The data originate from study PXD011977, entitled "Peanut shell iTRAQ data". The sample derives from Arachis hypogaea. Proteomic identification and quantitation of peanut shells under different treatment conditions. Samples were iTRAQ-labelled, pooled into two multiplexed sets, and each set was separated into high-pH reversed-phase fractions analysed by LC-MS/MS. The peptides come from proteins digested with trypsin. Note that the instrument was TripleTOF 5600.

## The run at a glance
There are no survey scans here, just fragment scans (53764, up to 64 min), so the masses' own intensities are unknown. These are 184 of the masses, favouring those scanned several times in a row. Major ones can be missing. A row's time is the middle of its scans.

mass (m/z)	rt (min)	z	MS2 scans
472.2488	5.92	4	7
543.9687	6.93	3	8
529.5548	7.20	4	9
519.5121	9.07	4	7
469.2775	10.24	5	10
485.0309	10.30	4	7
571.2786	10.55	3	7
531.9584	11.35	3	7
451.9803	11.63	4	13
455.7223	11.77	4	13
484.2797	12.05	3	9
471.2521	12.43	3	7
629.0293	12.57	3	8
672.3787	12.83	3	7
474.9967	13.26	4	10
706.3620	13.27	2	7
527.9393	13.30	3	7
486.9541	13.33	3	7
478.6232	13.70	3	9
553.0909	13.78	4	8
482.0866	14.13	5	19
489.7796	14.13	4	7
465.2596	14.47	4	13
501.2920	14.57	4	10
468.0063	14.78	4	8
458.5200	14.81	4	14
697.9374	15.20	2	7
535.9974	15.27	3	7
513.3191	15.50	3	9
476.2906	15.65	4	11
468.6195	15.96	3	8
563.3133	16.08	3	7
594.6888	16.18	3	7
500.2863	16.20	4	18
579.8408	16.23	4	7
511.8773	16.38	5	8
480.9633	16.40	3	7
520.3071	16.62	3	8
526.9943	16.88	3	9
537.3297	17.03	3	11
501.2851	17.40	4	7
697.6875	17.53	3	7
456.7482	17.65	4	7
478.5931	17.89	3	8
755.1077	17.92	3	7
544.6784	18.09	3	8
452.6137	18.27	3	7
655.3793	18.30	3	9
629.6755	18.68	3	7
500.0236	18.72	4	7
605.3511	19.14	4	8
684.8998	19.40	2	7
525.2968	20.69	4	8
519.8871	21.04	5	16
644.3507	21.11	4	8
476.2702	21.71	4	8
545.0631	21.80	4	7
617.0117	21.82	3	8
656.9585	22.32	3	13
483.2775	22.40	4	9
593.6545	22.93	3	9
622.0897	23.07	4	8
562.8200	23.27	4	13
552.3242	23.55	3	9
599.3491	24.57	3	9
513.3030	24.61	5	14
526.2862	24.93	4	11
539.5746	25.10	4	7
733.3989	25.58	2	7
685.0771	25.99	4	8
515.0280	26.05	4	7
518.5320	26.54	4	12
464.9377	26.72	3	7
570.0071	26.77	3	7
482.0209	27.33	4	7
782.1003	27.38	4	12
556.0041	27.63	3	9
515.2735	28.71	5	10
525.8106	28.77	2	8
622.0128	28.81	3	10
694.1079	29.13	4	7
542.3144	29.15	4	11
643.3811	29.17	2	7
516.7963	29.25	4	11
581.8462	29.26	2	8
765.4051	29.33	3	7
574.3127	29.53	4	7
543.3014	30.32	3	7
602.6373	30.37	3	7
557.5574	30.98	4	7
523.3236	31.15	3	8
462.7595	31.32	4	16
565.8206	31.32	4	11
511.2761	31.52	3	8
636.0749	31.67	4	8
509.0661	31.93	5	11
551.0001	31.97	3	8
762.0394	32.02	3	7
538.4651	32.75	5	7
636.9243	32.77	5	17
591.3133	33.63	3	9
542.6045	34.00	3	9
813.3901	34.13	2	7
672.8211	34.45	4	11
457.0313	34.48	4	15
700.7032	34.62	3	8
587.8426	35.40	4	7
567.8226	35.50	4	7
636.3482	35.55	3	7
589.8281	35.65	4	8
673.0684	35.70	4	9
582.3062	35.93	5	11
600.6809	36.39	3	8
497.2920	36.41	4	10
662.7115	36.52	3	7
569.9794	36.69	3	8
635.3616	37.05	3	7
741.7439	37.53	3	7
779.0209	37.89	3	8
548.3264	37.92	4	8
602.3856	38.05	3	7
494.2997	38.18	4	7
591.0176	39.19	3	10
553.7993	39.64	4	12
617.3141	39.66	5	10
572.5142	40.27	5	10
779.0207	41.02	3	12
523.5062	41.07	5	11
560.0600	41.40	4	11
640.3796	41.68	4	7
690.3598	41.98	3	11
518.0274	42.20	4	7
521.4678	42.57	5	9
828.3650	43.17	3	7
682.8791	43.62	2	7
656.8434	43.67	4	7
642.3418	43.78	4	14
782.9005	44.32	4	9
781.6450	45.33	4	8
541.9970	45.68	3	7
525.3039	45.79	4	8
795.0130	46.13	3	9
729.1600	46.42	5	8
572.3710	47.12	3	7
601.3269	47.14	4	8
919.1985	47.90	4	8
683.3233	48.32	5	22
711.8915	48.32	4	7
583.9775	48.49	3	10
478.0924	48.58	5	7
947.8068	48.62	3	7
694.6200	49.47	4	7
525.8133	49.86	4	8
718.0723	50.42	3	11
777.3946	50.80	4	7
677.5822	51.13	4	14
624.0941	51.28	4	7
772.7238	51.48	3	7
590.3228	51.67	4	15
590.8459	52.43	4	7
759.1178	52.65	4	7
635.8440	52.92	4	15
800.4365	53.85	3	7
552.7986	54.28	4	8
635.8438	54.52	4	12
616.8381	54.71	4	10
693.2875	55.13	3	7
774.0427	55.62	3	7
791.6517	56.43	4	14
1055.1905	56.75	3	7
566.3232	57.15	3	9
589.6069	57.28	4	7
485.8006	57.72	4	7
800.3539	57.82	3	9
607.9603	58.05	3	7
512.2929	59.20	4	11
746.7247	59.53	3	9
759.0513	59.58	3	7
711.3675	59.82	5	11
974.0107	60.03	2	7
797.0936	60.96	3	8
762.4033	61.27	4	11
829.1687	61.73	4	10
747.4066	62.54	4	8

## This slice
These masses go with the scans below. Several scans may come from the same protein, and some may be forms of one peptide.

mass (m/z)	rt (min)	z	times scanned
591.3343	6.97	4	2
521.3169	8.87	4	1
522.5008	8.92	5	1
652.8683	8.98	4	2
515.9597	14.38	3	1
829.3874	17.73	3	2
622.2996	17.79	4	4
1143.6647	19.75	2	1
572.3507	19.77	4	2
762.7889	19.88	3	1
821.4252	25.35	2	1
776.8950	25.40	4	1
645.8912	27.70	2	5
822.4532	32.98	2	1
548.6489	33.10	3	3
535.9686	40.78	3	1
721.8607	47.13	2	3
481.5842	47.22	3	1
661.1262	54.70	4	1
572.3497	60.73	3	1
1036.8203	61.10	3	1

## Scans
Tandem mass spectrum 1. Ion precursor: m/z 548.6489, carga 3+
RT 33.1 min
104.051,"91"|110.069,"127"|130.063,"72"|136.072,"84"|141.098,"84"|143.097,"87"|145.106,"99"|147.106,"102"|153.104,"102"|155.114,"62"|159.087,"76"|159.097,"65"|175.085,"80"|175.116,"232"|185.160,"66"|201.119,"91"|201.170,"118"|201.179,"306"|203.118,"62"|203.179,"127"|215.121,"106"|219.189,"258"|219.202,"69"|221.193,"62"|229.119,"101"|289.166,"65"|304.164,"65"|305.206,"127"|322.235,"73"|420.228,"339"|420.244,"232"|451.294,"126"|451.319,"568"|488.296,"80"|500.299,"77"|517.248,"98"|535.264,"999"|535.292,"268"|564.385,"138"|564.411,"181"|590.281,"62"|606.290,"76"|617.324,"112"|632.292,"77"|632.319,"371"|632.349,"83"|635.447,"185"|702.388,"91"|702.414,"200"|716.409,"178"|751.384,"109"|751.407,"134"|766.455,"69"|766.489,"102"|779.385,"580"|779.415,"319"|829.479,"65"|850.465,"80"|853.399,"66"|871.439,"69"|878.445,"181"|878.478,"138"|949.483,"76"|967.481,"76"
Fragment matches: 451.319 = y1 +K[iTRAQ8plex] | 564.411 = y2 +L | 635.447 = y3 +A | 766.489 = y4 +M | 420.244 = b1 +[iTRAQ8plex]-D | 535.264 = b2 +D | 632.319 = b3 +P | 779.385 = b4 +F | 878.445 = b5 +V | 517.248 = b2-H2O | 850.465 = a5 | 104.051 = imm(M)
Top candidate: [iTRAQ8plex]-DDPFVMALK[iTRAQ8plex] - 99%
Protein: Nicalin (Ahy_B03g068667, A0A445AAF9)

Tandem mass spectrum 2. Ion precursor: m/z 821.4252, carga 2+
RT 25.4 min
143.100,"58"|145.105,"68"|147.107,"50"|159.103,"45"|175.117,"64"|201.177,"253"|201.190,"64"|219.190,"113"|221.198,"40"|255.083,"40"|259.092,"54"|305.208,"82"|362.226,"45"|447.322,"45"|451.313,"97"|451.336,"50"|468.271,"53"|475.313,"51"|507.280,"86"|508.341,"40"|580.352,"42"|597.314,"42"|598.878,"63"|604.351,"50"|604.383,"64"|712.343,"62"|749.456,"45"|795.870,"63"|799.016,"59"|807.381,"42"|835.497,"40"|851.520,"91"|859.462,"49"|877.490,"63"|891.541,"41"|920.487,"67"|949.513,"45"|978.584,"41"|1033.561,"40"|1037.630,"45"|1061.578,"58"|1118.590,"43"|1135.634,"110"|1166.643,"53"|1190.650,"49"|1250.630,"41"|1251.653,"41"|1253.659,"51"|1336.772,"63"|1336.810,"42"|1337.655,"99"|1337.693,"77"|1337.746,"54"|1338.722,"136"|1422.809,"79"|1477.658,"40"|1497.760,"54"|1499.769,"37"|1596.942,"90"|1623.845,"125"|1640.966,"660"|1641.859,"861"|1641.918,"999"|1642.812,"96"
Fragment matches: 175.117 = y1 +R | 835.497 = y7 | 1250.630 = y11 | 507.280 = b2 +[iTRAQ8plex]-SD | 807.381 = b5 +NGE | 1033.561 = b7 +IL | 1118.590 = y10-NH3
Top candidate: [iTRAQ8plex]-SDNGEILYGLTR - 55%
Protein: O-methyltransferase domain-containing protein (Ahy_B08g093550, A0A444Y6D7), if the peptide is right

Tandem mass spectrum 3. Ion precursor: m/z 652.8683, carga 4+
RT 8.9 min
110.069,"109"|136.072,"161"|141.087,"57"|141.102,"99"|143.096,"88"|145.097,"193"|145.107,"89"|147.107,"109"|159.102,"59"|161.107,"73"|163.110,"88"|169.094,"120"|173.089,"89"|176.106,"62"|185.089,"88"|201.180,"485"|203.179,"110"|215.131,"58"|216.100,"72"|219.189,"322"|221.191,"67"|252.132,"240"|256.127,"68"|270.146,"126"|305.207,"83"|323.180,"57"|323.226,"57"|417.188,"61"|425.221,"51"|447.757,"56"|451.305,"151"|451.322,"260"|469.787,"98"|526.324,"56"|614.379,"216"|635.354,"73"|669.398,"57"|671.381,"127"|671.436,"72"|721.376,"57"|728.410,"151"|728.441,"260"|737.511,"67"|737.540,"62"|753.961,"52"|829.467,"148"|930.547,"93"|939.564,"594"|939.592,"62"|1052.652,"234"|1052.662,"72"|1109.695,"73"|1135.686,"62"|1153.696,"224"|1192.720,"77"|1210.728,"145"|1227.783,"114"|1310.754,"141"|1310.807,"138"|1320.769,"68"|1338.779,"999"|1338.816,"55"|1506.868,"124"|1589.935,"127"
Fragment matches: 451.322 = y1 +K[iTRAQ8plex] | 614.379 = y2 +Y | 829.467 = y5 +TGG | 737.511 = b1 +[iTRAQ8plex]-K[iTRAQ8plex] | 939.564 = b3 +SD | 1052.652 = b4 +I | 1153.696 = b5 +T | 1210.728 = b6 +G | 1338.779 = b7 +Q | 1506.868 = b9 +PA | 1135.686 = b5-H2O | 1192.720 = b6-H2O | 1320.769 = b7-H2O | 252.132 = internal PAT-H2O | 270.146 = internal PAT
Top candidate: [iTRAQ8plex]-K[iTRAQ8plex]SDITGQPATATTGGYK[iTRAQ8plex] - 99%
Protein: Nicalin (Ahy_B03g068667, A0A445AAF9)

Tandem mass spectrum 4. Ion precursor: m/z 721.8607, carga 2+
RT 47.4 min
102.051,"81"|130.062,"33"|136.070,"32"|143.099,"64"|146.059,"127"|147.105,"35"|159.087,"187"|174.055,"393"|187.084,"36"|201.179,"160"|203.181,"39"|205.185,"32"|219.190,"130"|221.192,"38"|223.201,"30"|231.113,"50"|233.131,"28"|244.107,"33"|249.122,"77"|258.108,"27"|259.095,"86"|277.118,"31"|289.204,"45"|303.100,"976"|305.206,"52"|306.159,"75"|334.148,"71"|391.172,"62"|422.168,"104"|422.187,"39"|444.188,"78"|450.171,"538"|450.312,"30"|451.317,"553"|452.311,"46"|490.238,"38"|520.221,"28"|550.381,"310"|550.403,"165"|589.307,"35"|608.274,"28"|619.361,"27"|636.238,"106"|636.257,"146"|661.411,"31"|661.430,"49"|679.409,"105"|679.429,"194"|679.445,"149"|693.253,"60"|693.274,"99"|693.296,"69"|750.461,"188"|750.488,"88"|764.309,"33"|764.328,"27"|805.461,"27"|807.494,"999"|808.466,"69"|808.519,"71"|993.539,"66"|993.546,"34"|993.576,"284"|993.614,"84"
Fragment matches: 451.317 = y1 +K[iTRAQ8plex] | 550.381 = y2 +V | 679.429 = y3 +E | 750.461 = y4 +A | 807.494 = y5 +G | 993.576 = y6 +W | 303.100 = b2 +[Acetyl]-ME | 450.171 = b3 +F | 636.257 = b4 +W | 693.274 = b5 +G | 764.309 = b6 +A | 661.411 = y3-H2O | 422.168 = a3 | 244.107 = internal WG | 249.122 = internal EF-CO | 258.108 = internal GAE | 277.118 = internal EF | 444.188 = internal WGAE | 520.221 = internal EFWG
Top candidate: [Acetyl]-MEFWGAEVK[iTRAQ8plex] - 99%
Protein: C2H2-type domain-containing protein (Ahy_B08g093969, A0A444Y7G0)

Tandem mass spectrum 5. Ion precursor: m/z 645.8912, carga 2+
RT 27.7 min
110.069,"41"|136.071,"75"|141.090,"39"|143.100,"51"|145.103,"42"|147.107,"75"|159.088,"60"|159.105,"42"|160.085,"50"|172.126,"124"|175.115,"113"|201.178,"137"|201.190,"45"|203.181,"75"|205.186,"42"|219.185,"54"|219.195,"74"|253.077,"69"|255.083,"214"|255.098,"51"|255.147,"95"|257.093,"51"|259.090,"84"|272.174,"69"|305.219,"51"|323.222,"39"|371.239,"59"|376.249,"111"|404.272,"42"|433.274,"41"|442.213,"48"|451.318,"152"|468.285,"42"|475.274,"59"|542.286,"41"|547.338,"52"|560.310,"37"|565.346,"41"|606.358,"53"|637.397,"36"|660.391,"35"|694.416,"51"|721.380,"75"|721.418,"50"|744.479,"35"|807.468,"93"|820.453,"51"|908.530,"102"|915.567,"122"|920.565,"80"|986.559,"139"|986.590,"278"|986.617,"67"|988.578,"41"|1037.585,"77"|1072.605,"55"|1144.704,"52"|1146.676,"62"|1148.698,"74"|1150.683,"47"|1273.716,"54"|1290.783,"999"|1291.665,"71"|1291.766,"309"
Fragment matches: 272.174 = y2 +PR | 371.239 = y3 +V | 744.479 = y6 +LFI | 376.249 = b1 +[iTRAQ8plex]-A | 433.274 = b2 +G | 660.391 = b4 +NL | 807.468 = b5 +F | 920.565 = b6 +I | 255.147 = y2-NH3 | 1290.783 = p
Top candidate: [iTRAQ8plex]-AGNLFIVPR - 90%
Protein: Cupin type-1 domain-containing protein (Ahy_B08g094160, A0A444Y8A4)

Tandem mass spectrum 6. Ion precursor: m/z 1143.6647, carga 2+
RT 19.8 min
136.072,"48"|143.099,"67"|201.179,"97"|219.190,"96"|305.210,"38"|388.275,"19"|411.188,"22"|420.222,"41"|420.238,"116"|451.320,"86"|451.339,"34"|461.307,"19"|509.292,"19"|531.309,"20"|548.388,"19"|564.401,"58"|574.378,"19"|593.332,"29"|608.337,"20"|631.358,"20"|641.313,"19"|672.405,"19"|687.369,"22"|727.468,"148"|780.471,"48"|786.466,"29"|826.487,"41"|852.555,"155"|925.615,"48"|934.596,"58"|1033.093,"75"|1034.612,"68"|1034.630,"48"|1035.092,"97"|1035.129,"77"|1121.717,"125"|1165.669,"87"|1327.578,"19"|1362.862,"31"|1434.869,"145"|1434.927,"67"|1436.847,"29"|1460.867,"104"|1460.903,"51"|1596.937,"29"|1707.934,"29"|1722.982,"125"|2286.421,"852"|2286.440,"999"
Fragment matches: 451.320 = y1 +K[iTRAQ8plex] | 564.401 = y2 +L | 727.468 = y3 +Y | 925.615 = y5 +VV | 1121.717 = y7 +PV | 1434.869 = y10 +PSE | 420.238 = b1 +[iTRAQ8plex]-D | 852.555 = b2 +K[iTRAQ8plex] | 1165.669 = b5 +PSE | 1460.867 = b8 +PVV | 780.471 = b9++ +V | 1722.982 = b10 +Y | 672.405 = b7-H2O++ | 411.188 = internal PSEP
Top candidate: [iTRAQ8plex]-DK[iTRAQ8plex]PSEPVVVYLK[iTRAQ8plex] - 99%
Protein: C2H2-type domain-containing protein (Ahy_B08g093969, A0A444Y7G0)

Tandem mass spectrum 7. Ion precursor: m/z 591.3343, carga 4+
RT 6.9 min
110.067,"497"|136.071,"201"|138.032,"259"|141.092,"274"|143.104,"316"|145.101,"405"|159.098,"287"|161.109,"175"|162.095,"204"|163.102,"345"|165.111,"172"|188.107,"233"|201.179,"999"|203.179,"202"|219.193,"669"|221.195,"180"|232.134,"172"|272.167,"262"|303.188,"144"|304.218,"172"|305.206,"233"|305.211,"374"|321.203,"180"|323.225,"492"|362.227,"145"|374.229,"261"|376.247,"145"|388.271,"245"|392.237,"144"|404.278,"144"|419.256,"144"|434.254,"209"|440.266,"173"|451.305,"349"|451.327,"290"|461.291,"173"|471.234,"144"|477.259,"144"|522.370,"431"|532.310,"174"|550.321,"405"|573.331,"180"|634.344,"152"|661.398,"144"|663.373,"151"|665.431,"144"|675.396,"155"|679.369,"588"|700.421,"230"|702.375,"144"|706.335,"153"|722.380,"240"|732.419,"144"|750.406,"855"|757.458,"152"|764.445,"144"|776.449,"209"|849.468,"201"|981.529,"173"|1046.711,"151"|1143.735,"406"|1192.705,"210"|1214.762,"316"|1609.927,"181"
Fragment matches: 451.327 = y1 +K[iTRAQ8plex] | 522.370 = y2 +A | 1143.735 = y8 | 1214.762 = y9 +A | 700.421 = y11++ +NA | 757.458 = y12++ +N | 550.321 = b3 +[iTRAQ8plex]-STG | 679.369 = b4 +E | 750.406 = b5 +A | 849.468 = b6 +V | 532.310 = b3-H2O
Top candidate: [iTRAQ8plex]-STGEAVNNAAPRPTAVAK[iTRAQ8plex] - 90%
Protein: BED-type domain-containing protein (Ahy_B03g065520, A0A445A213)

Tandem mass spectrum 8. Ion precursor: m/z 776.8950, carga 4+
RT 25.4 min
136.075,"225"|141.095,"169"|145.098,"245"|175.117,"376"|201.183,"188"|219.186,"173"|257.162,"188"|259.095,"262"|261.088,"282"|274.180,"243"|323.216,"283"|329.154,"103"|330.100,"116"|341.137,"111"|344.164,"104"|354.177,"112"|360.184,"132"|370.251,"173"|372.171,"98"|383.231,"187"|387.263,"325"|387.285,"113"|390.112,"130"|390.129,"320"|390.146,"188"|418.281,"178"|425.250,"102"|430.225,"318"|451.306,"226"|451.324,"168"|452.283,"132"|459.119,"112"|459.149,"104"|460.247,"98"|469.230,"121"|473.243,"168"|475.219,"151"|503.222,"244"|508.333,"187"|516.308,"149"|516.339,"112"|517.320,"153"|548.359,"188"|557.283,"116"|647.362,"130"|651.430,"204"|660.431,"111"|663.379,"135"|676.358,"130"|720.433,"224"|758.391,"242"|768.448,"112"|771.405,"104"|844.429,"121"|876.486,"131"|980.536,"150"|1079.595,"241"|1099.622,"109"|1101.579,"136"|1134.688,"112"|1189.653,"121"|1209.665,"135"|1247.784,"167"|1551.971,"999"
Fragment matches: -
Top candidate: no peptide assigned

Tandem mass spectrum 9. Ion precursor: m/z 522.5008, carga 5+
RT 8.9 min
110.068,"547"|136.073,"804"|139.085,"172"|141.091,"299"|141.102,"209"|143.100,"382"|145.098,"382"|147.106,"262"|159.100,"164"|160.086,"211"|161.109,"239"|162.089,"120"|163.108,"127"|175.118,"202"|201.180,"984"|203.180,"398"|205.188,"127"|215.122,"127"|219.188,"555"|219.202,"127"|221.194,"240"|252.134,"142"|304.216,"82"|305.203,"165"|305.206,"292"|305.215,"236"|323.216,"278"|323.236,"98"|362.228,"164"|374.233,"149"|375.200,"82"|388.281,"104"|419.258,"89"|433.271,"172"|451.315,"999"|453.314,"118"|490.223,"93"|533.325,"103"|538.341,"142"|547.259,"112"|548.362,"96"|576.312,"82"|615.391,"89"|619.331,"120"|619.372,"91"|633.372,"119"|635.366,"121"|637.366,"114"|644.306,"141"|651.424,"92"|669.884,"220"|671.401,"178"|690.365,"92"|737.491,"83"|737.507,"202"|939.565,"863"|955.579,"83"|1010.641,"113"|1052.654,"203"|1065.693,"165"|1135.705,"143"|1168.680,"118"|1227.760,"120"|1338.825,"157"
Same neutral mass as scan 3, at another charge and at about the same time. Recurring here: that scan's b1, b3, b4 and y1.
Fragment matches: 451.315 = y1 +K[iTRAQ8plex] | 671.401 = y3 +GY | 737.507 = b1 +[iTRAQ8plex]-K[iTRAQ8plex] | 939.565 = b3 +SD | 1052.654 = b4 +I | 669.884 = b7++ +TGQ | 136.073 = imm(Y)
Top candidate: [iTRAQ8plex]-K[iTRAQ8plex]SDITGQPATATTGGYK[iTRAQ8plex] - 90%
Protein: Nicalin (Ahy_B03g068667, A0A445AAF9)

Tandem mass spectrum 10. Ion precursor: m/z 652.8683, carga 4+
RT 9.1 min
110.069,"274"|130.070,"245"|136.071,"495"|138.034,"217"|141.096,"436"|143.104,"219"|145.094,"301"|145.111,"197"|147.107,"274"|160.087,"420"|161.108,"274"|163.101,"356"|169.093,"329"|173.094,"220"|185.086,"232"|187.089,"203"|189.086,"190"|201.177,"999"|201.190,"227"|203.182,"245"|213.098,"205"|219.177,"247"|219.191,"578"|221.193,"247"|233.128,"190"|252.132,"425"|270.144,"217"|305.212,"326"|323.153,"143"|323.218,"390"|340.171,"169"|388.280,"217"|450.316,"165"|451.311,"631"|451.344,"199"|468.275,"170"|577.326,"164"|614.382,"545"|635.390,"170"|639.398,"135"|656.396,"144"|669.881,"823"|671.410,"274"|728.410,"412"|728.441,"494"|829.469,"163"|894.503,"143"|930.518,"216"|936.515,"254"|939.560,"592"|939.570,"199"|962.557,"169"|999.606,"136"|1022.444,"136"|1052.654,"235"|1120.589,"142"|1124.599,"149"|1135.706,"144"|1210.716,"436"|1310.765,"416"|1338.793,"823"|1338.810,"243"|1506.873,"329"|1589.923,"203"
Same precursor as scan 3 and at about the same time. Shared peaks include that scan's b3, b4, b6, b7, b9, y1, y2 and y5.
Fragment matches: 451.311 = y1 +K[iTRAQ8plex] | 614.382 = y2 +Y | 671.410 = y3 +G | 829.469 = y5 +TG | 930.518 = y6 +T | 939.570 = b3 +[iTRAQ8plex]-K[iTRAQ8plex]SD | 1052.654 = b4 +I | 1210.716 = b6 +TG | 1338.793 = b7 +Q | 1506.873 = b9 +PA | 1135.706 = b5-H2O | 1589.923 = b10-H2O | 252.132 = internal PAT-H2O | 270.144 = internal PAT | 305.212 = tag ion
Top candidate: [iTRAQ8plex]-K[iTRAQ8plex]SDITGQPATATTGGYK[iTRAQ8plex] - 99%
Protein: Nicalin (Ahy_B03g068667, A0A445AAF9)

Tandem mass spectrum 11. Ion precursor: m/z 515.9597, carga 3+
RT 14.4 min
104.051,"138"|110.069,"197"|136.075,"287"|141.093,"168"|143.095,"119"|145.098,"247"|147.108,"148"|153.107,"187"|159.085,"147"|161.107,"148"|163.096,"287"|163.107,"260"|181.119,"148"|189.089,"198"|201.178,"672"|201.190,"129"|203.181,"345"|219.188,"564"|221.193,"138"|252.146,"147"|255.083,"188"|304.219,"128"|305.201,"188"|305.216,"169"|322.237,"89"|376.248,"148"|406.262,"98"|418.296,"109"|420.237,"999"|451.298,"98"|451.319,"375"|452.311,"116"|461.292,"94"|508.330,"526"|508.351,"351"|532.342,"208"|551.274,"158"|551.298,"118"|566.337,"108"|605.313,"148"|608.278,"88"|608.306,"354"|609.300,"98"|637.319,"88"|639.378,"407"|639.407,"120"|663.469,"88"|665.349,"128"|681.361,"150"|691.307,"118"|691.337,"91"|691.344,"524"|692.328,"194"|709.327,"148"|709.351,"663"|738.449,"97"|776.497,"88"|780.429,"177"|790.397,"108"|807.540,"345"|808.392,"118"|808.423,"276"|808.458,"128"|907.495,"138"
Fragment matches: 451.319 = y1 +K[iTRAQ8plex] | 508.330 = y2 +G | 639.378 = y3 +M | 738.449 = y4 +V | 420.237 = b1 +[iTRAQ8plex]-D | 551.274 = b2 +M | 608.306 = b3 +G | 709.351 = b4 +T | 808.423 = b5 +V | 907.495 = b6 +V | 691.337 = b4-H2O | 790.397 = b5-H2O | 780.429 = a5 | 104.051 = imm(M)
Top candidate: [iTRAQ8plex]-DMGTVVMGK[iTRAQ8plex] - 99%
Protein: Tr-type G domain-containing protein (Ahy_B05g075259, A0A444Z0T7)

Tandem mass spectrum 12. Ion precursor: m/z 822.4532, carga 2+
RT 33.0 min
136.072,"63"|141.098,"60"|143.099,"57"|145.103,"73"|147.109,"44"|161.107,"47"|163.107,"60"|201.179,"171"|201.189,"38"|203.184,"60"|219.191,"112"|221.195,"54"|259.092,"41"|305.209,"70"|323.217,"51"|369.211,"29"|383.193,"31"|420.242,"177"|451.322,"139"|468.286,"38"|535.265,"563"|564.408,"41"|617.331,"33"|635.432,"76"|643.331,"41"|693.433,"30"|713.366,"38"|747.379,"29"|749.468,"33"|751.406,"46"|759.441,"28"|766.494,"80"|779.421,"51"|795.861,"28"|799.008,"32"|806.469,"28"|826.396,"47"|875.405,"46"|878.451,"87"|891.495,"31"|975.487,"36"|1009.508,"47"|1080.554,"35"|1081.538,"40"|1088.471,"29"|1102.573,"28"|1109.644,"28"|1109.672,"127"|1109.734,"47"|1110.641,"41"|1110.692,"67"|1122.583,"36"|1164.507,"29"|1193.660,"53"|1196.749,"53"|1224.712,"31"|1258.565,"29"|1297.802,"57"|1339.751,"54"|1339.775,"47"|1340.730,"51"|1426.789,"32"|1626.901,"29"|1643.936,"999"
The same neutral mass as scan 1, in a different charge state and at about the same time. Shared peaks include that scan's b1, b2, b5, y1, y2, y3 and y4.
Fragment matches: 451.322 = y1 +K[iTRAQ8plex] | 564.408 = y2 +L | 635.432 = y3 +A | 766.494 = y4 +M | 1109.672 = y7 +PFV | 1224.712 = y8 +D | 420.242 = b1 +[iTRAQ8plex]-D | 535.265 = b2 +D | 878.451 = b5 +PFV | 1009.508 = b6 +M | 1080.554 = b7 +A | 749.468 = y4-NH3 | 1643.936 = p
Top candidate: [iTRAQ8plex]-DDPFVMALK[iTRAQ8plex] - 99%
Protein: Nicalin (Ahy_B03g068667, A0A445AAF9)

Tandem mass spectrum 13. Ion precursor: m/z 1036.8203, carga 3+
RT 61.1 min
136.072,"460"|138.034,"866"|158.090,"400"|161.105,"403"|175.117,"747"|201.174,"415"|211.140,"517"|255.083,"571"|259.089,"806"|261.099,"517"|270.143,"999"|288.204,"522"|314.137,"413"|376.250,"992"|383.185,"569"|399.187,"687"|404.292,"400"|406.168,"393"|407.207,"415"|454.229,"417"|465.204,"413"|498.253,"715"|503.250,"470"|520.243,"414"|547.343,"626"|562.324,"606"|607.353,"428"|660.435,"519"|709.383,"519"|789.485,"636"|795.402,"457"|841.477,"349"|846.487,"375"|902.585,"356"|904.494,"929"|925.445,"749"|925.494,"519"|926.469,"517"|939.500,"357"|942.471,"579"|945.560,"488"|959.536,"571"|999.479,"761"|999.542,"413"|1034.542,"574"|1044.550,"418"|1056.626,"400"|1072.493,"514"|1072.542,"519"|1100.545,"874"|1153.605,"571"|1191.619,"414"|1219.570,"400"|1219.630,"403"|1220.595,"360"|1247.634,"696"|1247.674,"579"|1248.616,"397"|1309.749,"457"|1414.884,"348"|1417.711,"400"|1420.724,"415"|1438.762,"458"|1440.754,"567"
Fragment matches: 175.117 = y1 +R | 795.402 = y7 | 942.471 = y8 +F | 999.479 = y9 +G | 1100.545 = y10 +T | 1417.711 = y13 +GIF | 376.250 = b1 +[iTRAQ8plex]-A | 562.324 = b3 +GE | 709.383 = b4 +F | 925.445 = b6 +TD | 1072.542 = b7 +F | 1219.570 = b8 +F | 158.090 = y1-NH3
Top candidate: [iTRAQ8plex]-AGEFTDFFLTGSNGIFTGFSTEFVGR - 90%
Protein: Cupin type-1 domain-containing protein (Ahy_B08g094160, A0A444Y8A4)

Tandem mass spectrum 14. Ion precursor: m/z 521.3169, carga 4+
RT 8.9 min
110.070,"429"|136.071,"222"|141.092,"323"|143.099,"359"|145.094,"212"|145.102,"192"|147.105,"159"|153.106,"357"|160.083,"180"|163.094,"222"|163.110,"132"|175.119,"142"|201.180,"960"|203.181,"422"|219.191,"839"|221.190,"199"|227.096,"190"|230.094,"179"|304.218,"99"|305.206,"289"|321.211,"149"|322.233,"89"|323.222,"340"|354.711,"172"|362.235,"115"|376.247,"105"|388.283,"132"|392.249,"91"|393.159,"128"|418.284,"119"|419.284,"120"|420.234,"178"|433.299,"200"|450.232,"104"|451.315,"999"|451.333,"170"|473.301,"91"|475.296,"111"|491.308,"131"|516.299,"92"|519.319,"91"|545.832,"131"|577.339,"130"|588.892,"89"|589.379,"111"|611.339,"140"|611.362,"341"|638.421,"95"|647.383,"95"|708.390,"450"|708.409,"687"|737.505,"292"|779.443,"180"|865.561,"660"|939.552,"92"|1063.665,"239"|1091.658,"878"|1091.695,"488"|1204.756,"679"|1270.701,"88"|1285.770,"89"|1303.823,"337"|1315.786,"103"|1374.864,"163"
Fragment matches: 451.315 = y1 +K[iTRAQ8plex] | 611.339 = y2 +C[Carbamidomethyl] | 708.409 = y3 +P | 354.711 = y3++ | 779.443 = y4 +A | 737.505 = b1 +[iTRAQ8plex]-K[iTRAQ8plex] | 865.561 = b2 +Q | 1091.658 = b4 +PE | 1204.756 = b5 +L | 1303.823 = b6 +V | 1374.864 = b7 +A | 473.301 = b3-NH3++
Top candidate: [iTRAQ8plex]-K[iTRAQ8plex]QPELVAPC[Carbamidomethyl]K[iTRAQ8plex] - 99%
Protein: Benzyl alcohol O-benzoyltransferase (Ahy_A09g044343, A0A445BJY0)

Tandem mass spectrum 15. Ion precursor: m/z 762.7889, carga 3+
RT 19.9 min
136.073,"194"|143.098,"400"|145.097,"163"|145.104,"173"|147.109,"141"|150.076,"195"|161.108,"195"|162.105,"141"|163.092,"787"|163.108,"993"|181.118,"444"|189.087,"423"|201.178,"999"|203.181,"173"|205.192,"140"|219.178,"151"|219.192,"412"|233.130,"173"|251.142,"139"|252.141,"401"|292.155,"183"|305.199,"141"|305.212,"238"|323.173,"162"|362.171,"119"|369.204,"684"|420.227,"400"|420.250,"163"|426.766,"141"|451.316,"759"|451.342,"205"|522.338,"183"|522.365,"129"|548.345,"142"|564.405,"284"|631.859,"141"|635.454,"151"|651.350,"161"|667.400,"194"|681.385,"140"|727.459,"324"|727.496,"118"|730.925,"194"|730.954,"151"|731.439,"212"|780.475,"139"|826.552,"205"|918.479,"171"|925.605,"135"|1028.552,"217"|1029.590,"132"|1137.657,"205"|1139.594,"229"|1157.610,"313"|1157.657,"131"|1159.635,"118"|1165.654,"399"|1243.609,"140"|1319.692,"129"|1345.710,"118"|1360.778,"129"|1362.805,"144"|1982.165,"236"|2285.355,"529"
The same neutral mass as scan 6, at another charge and at about the same time. Recurring here: scan 6's b5, b9++, y1, y2, y3 and y5.
Fragment matches: 451.316 = y1 +K[iTRAQ8plex] | 564.405 = y2 +L | 727.459 = y3 +Y | 925.605 = y5 +VV | 426.766 = b2++ +[iTRAQ8plex]-DK[iTRAQ8plex] | 1165.654 = b5 +PSE | 631.859 = b6++ +P | 681.385 = b7++ +V | 730.925 = b8++ +V | 780.475 = b9++ +V | 1137.657 = a5 | 136.073 = imm(Y) | 305.212 = tag ion
Top candidate: [iTRAQ8plex]-DK[iTRAQ8plex]PSEPVVVYLK[iTRAQ8plex] - 99%
Protein: C2H2-type domain-containing protein (Ahy_B08g093969, A0A444Y7G0)

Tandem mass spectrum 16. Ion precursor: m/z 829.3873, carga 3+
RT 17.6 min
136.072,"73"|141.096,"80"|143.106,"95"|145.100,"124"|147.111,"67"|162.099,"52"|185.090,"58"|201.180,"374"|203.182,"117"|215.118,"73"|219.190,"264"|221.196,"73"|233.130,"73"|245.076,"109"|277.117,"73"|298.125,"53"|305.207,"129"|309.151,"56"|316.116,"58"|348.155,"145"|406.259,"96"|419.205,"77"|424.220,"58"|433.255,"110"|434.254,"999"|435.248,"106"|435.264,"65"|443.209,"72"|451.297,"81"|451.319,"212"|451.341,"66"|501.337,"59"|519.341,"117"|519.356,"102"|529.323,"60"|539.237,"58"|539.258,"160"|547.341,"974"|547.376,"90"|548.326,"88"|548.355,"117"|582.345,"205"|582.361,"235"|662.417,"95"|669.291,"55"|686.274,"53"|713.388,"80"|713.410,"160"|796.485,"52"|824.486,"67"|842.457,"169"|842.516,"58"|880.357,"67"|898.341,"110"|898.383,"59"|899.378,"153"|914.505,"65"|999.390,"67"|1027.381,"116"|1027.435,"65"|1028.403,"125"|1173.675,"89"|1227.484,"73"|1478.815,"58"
Fragment matches: 451.319 = y1 +K[iTRAQ8plex] | 582.361 = y2 +M | 713.410 = y3 +M | 842.457 = y4 +E | 434.254 = b1 +[iTRAQ8plex]-E | 547.341 = b2 +I | 529.323 = b2-H2O | 824.486 = b5-H2O | 406.259 = a1 | 519.341 = a2 | 316.116 = internal DEA | 424.220 = internal PPTQ
Top candidate: [iTRAQ8plex]-EIPPTQDEDDEAEMMK[iTRAQ8plex] - 90%
Protein: Tr-type G domain-containing protein (Ahy_B05g075259, A0A444Z0T7)

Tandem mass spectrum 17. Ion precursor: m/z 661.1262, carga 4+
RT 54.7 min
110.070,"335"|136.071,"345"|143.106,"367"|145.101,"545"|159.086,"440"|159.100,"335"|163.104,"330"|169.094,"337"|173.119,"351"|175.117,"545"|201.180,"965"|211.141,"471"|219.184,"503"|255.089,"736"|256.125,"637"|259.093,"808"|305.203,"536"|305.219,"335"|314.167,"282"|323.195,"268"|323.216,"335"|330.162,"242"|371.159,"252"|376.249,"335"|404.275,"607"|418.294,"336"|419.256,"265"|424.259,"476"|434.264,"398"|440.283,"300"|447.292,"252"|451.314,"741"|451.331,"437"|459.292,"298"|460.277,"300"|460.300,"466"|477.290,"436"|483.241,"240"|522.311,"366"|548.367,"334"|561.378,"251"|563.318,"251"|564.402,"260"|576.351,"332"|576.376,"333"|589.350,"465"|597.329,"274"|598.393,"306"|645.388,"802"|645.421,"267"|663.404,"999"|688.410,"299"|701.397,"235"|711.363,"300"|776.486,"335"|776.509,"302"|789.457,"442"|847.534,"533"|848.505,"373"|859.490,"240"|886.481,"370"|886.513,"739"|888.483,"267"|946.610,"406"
Fragment matches: 175.117 = y1 +R | 460.300 = y4 +LAT | 688.410 = y6 +LD | 789.457 = y7 +T | 886.513 = y8 +P | 376.249 = b1 +[iTRAQ8plex]-A | 477.290 = b2 +T | 576.376 = b3 +V | 663.404 = b4 +S | 776.486 = b5 +I | 847.534 = b6 +A | 946.610 = b7 +V | 459.292 = b2-H2O | 645.388 = b4-H2O | 548.367 = a3 | 597.329 = internal PASIID
Top candidate: [iTRAQ8plex]-ATVSIAVPASIIDNVPTLDLATR - 90%
Protein: RNA methyltransferase (DS421_19g674170, A0A6B9VEQ3)

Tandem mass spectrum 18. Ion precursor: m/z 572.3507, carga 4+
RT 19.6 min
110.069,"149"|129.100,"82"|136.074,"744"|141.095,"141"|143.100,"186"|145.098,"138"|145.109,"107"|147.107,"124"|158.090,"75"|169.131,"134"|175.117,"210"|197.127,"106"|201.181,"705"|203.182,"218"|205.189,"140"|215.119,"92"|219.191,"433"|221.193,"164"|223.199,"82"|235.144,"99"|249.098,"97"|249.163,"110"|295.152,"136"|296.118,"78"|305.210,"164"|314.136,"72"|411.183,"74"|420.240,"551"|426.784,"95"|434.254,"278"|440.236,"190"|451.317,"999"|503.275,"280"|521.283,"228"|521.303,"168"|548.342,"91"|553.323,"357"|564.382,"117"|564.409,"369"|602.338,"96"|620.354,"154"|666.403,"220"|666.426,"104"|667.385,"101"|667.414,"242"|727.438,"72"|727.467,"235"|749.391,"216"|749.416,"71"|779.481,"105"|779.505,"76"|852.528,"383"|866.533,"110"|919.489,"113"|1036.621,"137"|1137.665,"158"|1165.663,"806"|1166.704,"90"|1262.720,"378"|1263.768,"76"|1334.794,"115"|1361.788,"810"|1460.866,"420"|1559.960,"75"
Same neutral mass as scan 15, at another charge and at about the same time. Recurring here: that scan's b5, y1, y2 and y3.
Fragment matches: 451.317 = y1 +K[iTRAQ8plex] | 564.409 = y2 +L | 727.467 = y3 +Y | 420.240 = b1 +[iTRAQ8plex]-D | 852.528 = b2 +K[iTRAQ8plex] | 1036.621 = b4 +PS | 1165.663 = b5 +E | 1262.720 = b6 +P | 1361.788 = b7 +V | 1460.866 = b8 +V | 1137.665 = a5 | 197.127 = internal PV | 314.136 = internal PSE | 136.074 = imm(Y)
Top candidate: [iTRAQ8plex]-DK[iTRAQ8plex]PSEPVVVYLK[iTRAQ8plex] - 99%
Protein: C2H2-type domain-containing protein (Ahy_B08g093969, A0A444Y7G0)
Probably co-isolated: [iTRAQ8plex]-ESVETSLLLQHR (3+, m/z 572.66): 175.117 = y1 | 440.236 = y3 | 521.283 = b2 | 553.323 = y4 | 620.354 = b3 | 666.403 = y5

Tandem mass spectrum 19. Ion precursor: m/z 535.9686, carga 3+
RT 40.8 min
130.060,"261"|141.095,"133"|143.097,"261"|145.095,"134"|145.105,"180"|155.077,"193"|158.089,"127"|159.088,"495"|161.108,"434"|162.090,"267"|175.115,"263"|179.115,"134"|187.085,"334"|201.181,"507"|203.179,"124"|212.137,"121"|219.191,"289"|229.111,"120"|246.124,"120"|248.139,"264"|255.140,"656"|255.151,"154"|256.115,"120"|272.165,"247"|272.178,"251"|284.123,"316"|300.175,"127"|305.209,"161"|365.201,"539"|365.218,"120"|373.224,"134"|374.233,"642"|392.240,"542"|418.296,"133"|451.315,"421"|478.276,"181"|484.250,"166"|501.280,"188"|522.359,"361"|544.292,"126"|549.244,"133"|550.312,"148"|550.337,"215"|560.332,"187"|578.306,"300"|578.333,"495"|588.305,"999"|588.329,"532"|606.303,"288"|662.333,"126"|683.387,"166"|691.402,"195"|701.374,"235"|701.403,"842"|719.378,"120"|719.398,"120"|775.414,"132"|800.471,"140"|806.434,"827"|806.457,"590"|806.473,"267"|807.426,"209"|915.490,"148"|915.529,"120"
Fragment matches: 373.224 = y3 +TPR | 501.280 = y4 +Q | 588.305 = y5 +S | 701.403 = y6 +L | 800.471 = y7 +V | 915.490 = y8 +D | 392.240 = b1 +[iTRAQ8plex]-S | 578.333 = b2 +W | 691.402 = b3 +L | 806.434 = b4 +D | 484.250 = y4-NH3 | 683.387 = y6-H2O | 550.337 = a2
Top candidate: [iTRAQ8plex]-SWLDVLSQTPR - 99%
Protein: Nicalin (Ahy_B03g068667, A0A445AAF9)
Probably co-isolated: [iTRAQ8plex]-DADLIILEGMGR (3+, m/z 536.30): 549.244 = y5 | 606.303 = b3 | 662.333 = y6 | 775.414 = y7

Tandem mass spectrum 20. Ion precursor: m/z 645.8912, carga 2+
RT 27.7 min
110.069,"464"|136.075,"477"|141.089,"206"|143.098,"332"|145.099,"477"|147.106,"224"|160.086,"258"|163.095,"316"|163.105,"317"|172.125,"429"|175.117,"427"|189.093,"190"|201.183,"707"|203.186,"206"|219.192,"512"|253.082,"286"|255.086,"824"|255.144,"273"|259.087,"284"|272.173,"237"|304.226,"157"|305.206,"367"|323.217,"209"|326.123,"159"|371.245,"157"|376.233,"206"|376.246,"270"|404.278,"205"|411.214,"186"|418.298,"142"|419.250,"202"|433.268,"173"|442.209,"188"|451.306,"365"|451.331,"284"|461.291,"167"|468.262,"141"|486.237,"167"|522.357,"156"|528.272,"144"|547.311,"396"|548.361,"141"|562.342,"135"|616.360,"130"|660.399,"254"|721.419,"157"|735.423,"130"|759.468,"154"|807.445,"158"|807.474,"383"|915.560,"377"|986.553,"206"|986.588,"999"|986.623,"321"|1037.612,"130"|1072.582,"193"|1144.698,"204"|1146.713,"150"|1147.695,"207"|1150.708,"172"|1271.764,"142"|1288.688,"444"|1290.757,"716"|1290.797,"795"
The same precursor as scan 5 and at about the same time. Recurring here: that scan's b1, b2, b4, b5, y2 and y3.
Fragment matches: 175.117 = y1 +R | 272.173 = y2 +P | 371.245 = y3 +V | 376.246 = b1 +[iTRAQ8plex]-A | 433.268 = b2 +G | 547.311 = b3 +N | 660.399 = b4 +L | 807.474 = b5 +F | 255.144 = y2-NH3
Top candidate: [iTRAQ8plex]-AGNLFIVPR - 90%
Protein: Cupin type-1 domain-containing protein (Ahy_B08g094160, A0A444Y8A4)

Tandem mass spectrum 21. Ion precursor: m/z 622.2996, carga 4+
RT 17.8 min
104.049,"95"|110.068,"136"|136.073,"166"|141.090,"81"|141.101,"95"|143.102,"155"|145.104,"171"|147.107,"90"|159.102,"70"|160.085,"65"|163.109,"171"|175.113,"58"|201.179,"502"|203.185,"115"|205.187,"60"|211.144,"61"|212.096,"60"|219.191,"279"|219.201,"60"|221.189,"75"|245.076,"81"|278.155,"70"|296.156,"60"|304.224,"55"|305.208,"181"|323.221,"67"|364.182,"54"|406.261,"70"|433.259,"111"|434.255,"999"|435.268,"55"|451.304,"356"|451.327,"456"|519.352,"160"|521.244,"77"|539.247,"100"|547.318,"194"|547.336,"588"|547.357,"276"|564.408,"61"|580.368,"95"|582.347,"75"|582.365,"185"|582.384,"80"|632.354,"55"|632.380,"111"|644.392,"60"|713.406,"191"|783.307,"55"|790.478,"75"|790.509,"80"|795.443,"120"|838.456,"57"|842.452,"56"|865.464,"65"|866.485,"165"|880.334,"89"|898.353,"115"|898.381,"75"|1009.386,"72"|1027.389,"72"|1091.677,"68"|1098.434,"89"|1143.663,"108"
Same neutral mass as scan 16, at another charge and at about the same time. Recurring here: scan 16's b1, b2, y1, y2, y3 and y4.
Fragment matches: 451.327 = y1 +K[iTRAQ8plex] | 582.365 = y2 +M | 713.406 = y3 +M | 842.452 = y4 +E | 434.255 = b1 +[iTRAQ8plex]-E | 547.336 = b2 +I | 644.392 = b3 +P | 406.261 = a1 | 519.352 = a2 | 539.247 = internal PPTQD
Top candidate: [iTRAQ8plex]-EIPPTQDEDDEAEMMK[iTRAQ8plex] - 90%
Protein: Tr-type G domain-containing protein (Ahy_B05g075259, A0A444Z0T7)

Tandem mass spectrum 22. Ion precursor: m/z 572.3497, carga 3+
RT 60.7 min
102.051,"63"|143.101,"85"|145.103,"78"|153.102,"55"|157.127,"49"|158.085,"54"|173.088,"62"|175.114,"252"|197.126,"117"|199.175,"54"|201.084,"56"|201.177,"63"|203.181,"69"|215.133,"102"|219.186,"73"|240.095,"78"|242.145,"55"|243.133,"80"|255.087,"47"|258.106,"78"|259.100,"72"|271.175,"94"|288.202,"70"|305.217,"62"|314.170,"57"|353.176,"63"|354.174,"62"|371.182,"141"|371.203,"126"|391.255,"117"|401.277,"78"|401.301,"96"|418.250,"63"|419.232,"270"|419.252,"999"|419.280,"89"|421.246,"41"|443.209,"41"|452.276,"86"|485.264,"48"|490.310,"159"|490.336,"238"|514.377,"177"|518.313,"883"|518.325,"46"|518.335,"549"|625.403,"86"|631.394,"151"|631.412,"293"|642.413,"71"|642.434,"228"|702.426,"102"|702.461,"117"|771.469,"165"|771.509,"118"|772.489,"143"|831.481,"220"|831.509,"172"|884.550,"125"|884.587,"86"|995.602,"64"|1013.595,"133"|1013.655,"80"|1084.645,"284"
Fragment matches: 288.202 = y2 +IR | 514.377 = y4 +IL | 642.434 = y5 +Q | 771.469 = y6 +E | 884.550 = y7 +L | 1013.595 = y8 +E | 1084.645 = y9 +A | 419.252 = b1 +[iTRAQ8plex]-N | 518.325 = b2 +V | 631.412 = b3 +L | 831.481 = b5 +AE | 271.175 = y2-NH3 | 625.403 = y5-NH3 | 995.602 = y8-H2O | 391.255 = a1 | 490.336 = a2 | 314.170 = internal LAE | 443.209 = internal AELE
Top candidate: [iTRAQ8plex]-NVLAELEQILIR - 99%
Protein: Nicalin (Ahy_B03g068667, A0A445AAF9)

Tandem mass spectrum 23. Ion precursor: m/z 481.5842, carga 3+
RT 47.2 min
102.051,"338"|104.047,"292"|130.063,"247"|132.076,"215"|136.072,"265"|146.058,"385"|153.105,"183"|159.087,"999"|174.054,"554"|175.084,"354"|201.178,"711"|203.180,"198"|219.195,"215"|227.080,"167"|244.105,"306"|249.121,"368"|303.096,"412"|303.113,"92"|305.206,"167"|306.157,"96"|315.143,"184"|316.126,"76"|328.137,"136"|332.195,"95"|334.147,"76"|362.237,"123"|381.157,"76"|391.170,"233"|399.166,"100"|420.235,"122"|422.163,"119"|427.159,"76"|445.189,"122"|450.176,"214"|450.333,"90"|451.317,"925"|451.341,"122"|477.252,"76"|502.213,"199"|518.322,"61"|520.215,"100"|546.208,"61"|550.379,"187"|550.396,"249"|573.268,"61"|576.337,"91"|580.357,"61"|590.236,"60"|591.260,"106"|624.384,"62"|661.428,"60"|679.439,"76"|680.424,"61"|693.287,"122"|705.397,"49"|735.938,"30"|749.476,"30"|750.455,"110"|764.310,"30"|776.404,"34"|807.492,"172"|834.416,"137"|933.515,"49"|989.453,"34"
The same neutral mass as scan 4, at another charge and at about the same time. Recurring here: scan 4's b2, b3, b6, y1, y2, y3, y4 and y5.
Fragment matches: 451.317 = y1 +K[iTRAQ8plex] | 550.379 = y2 +V | 679.439 = y3 +E | 750.455 = y4 +A | 807.492 = y5 +G | 303.096 = b2 +[Acetyl]-ME | 450.176 = b3 +F | 764.310 = b6 +WGA | 661.428 = y3-H2O
Top candidate: [Acetyl]-MEFWGAEVK[iTRAQ8plex] - 99%
Protein: C2H2-type domain-containing protein (Ahy_B08g093969, A0A444Y7G0)

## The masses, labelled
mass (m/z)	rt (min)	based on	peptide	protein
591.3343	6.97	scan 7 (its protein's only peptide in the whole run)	[iTRAQ8plex]-STGEAVNNAAPRPTAVAK[iTRAQ8plex]	BED-type domain-containing protein (A0A445A213) (rests on one peptide)
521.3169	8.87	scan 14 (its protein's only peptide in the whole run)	[iTRAQ8plex]-K[iTRAQ8plex]QPELVAPC[Carbamidomethyl]K[iTRAQ8plex]	Benzyl alcohol O-benzoyltransferase (A0A445BJY0) (rests on one peptide)
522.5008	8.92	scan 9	[iTRAQ8plex]-K[iTRAQ8plex]SDITGQPATATTGGYK[iTRAQ8plex]	Nicalin (A0A445AAF9)
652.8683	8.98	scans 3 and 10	[iTRAQ8plex]-K[iTRAQ8plex]SDITGQPATATTGGYK[iTRAQ8plex]	Nicalin (A0A445AAF9)
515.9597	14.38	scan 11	[iTRAQ8plex]-DMGTVVMGK[iTRAQ8plex]	Tr-type G domain-containing protein (A0A444Z0T7)
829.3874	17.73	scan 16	[iTRAQ8plex]-EIPPTQDEDDEAEMMK[iTRAQ8plex]	Tr-type G domain-containing protein (A0A444Z0T7)
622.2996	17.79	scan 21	[iTRAQ8plex]-EIPPTQDEDDEAEMMK[iTRAQ8plex]	Tr-type G domain-containing protein (A0A444Z0T7)
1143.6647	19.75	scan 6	[iTRAQ8plex]-DK[iTRAQ8plex]PSEPVVVYLK[iTRAQ8plex]	C2H2-type domain-containing protein (A0A444Y7G0)
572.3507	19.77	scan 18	[iTRAQ8plex]-DK[iTRAQ8plex]PSEPVVVYLK[iTRAQ8plex]	C2H2-type domain-containing protein (A0A444Y7G0)
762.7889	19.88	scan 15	[iTRAQ8plex]-DK[iTRAQ8plex]PSEPVVVYLK[iTRAQ8plex]	C2H2-type domain-containing protein (A0A444Y7G0)
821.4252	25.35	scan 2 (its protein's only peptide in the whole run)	[iTRAQ8plex]-SDNGEILYGLTR (uncertain)	O-methyltransferase domain-containing protein (A0A444Y6D7), if the peptide is right (rests on one peptide)
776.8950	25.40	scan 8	unknown	-
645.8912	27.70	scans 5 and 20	[iTRAQ8plex]-AGNLFIVPR	Cupin type-1 domain-containing protein (A0A444Y8A4)
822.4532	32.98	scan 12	[iTRAQ8plex]-DDPFVMALK[iTRAQ8plex]	Nicalin (A0A445AAF9)
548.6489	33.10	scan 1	[iTRAQ8plex]-DDPFVMALK[iTRAQ8plex]	Nicalin (A0A445AAF9)
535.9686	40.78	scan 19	[iTRAQ8plex]-SWLDVLSQTPR	Nicalin (A0A445AAF9)
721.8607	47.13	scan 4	[Acetyl]-MEFWGAEVK[iTRAQ8plex]	C2H2-type domain-containing protein (A0A444Y7G0)
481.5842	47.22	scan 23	[Acetyl]-MEFWGAEVK[iTRAQ8plex]	C2H2-type domain-containing protein (A0A444Y7G0)
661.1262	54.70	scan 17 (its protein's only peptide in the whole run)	[iTRAQ8plex]-ATVSIAVPASIIDNVPTLDLATR	RNA methyltransferase (A0A6B9VEQ3) (rests on one peptide)
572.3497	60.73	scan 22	[iTRAQ8plex]-NVLAELEQILIR	Nicalin (A0A445AAF9)
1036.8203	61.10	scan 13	[iTRAQ8plex]-AGEFTDFFLTGSNGIFTGFSTEFVGR	Cupin type-1 domain-containing protein (A0A444Y8A4)

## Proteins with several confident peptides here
- Scans 1, 3, 9, 10, 12, 19 and 22: 4 peptides of Nicalin (Ahy_B03g068667, A0A445AAF9). These scans cover residues 135-146, 171-187, 453-463 and 471-479 of its 587 residues.
- Scans 4, 6, 15, 18 and 23: 2 peptides of C2H2-type domain-containing protein (Ahy_B08g093969, A0A444Y7G0). These scans cover residues 1-9 and 38-49 of its 285 residues.
- Scans 5, 13 and 20: 2 peptides of Cupin type-1 domain-containing protein (Ahy_B08g094160, A0A444Y8A4). These scans cover residues 122-147 and 275-283 of its 356 residues.
- Scans 11, 16 and 21: 2 peptides of Tr-type G domain-containing protein (Ahy_B05g075259, A0A444Z0T7). These scans cover residues 61-76 and 319-327 of its 503 residues.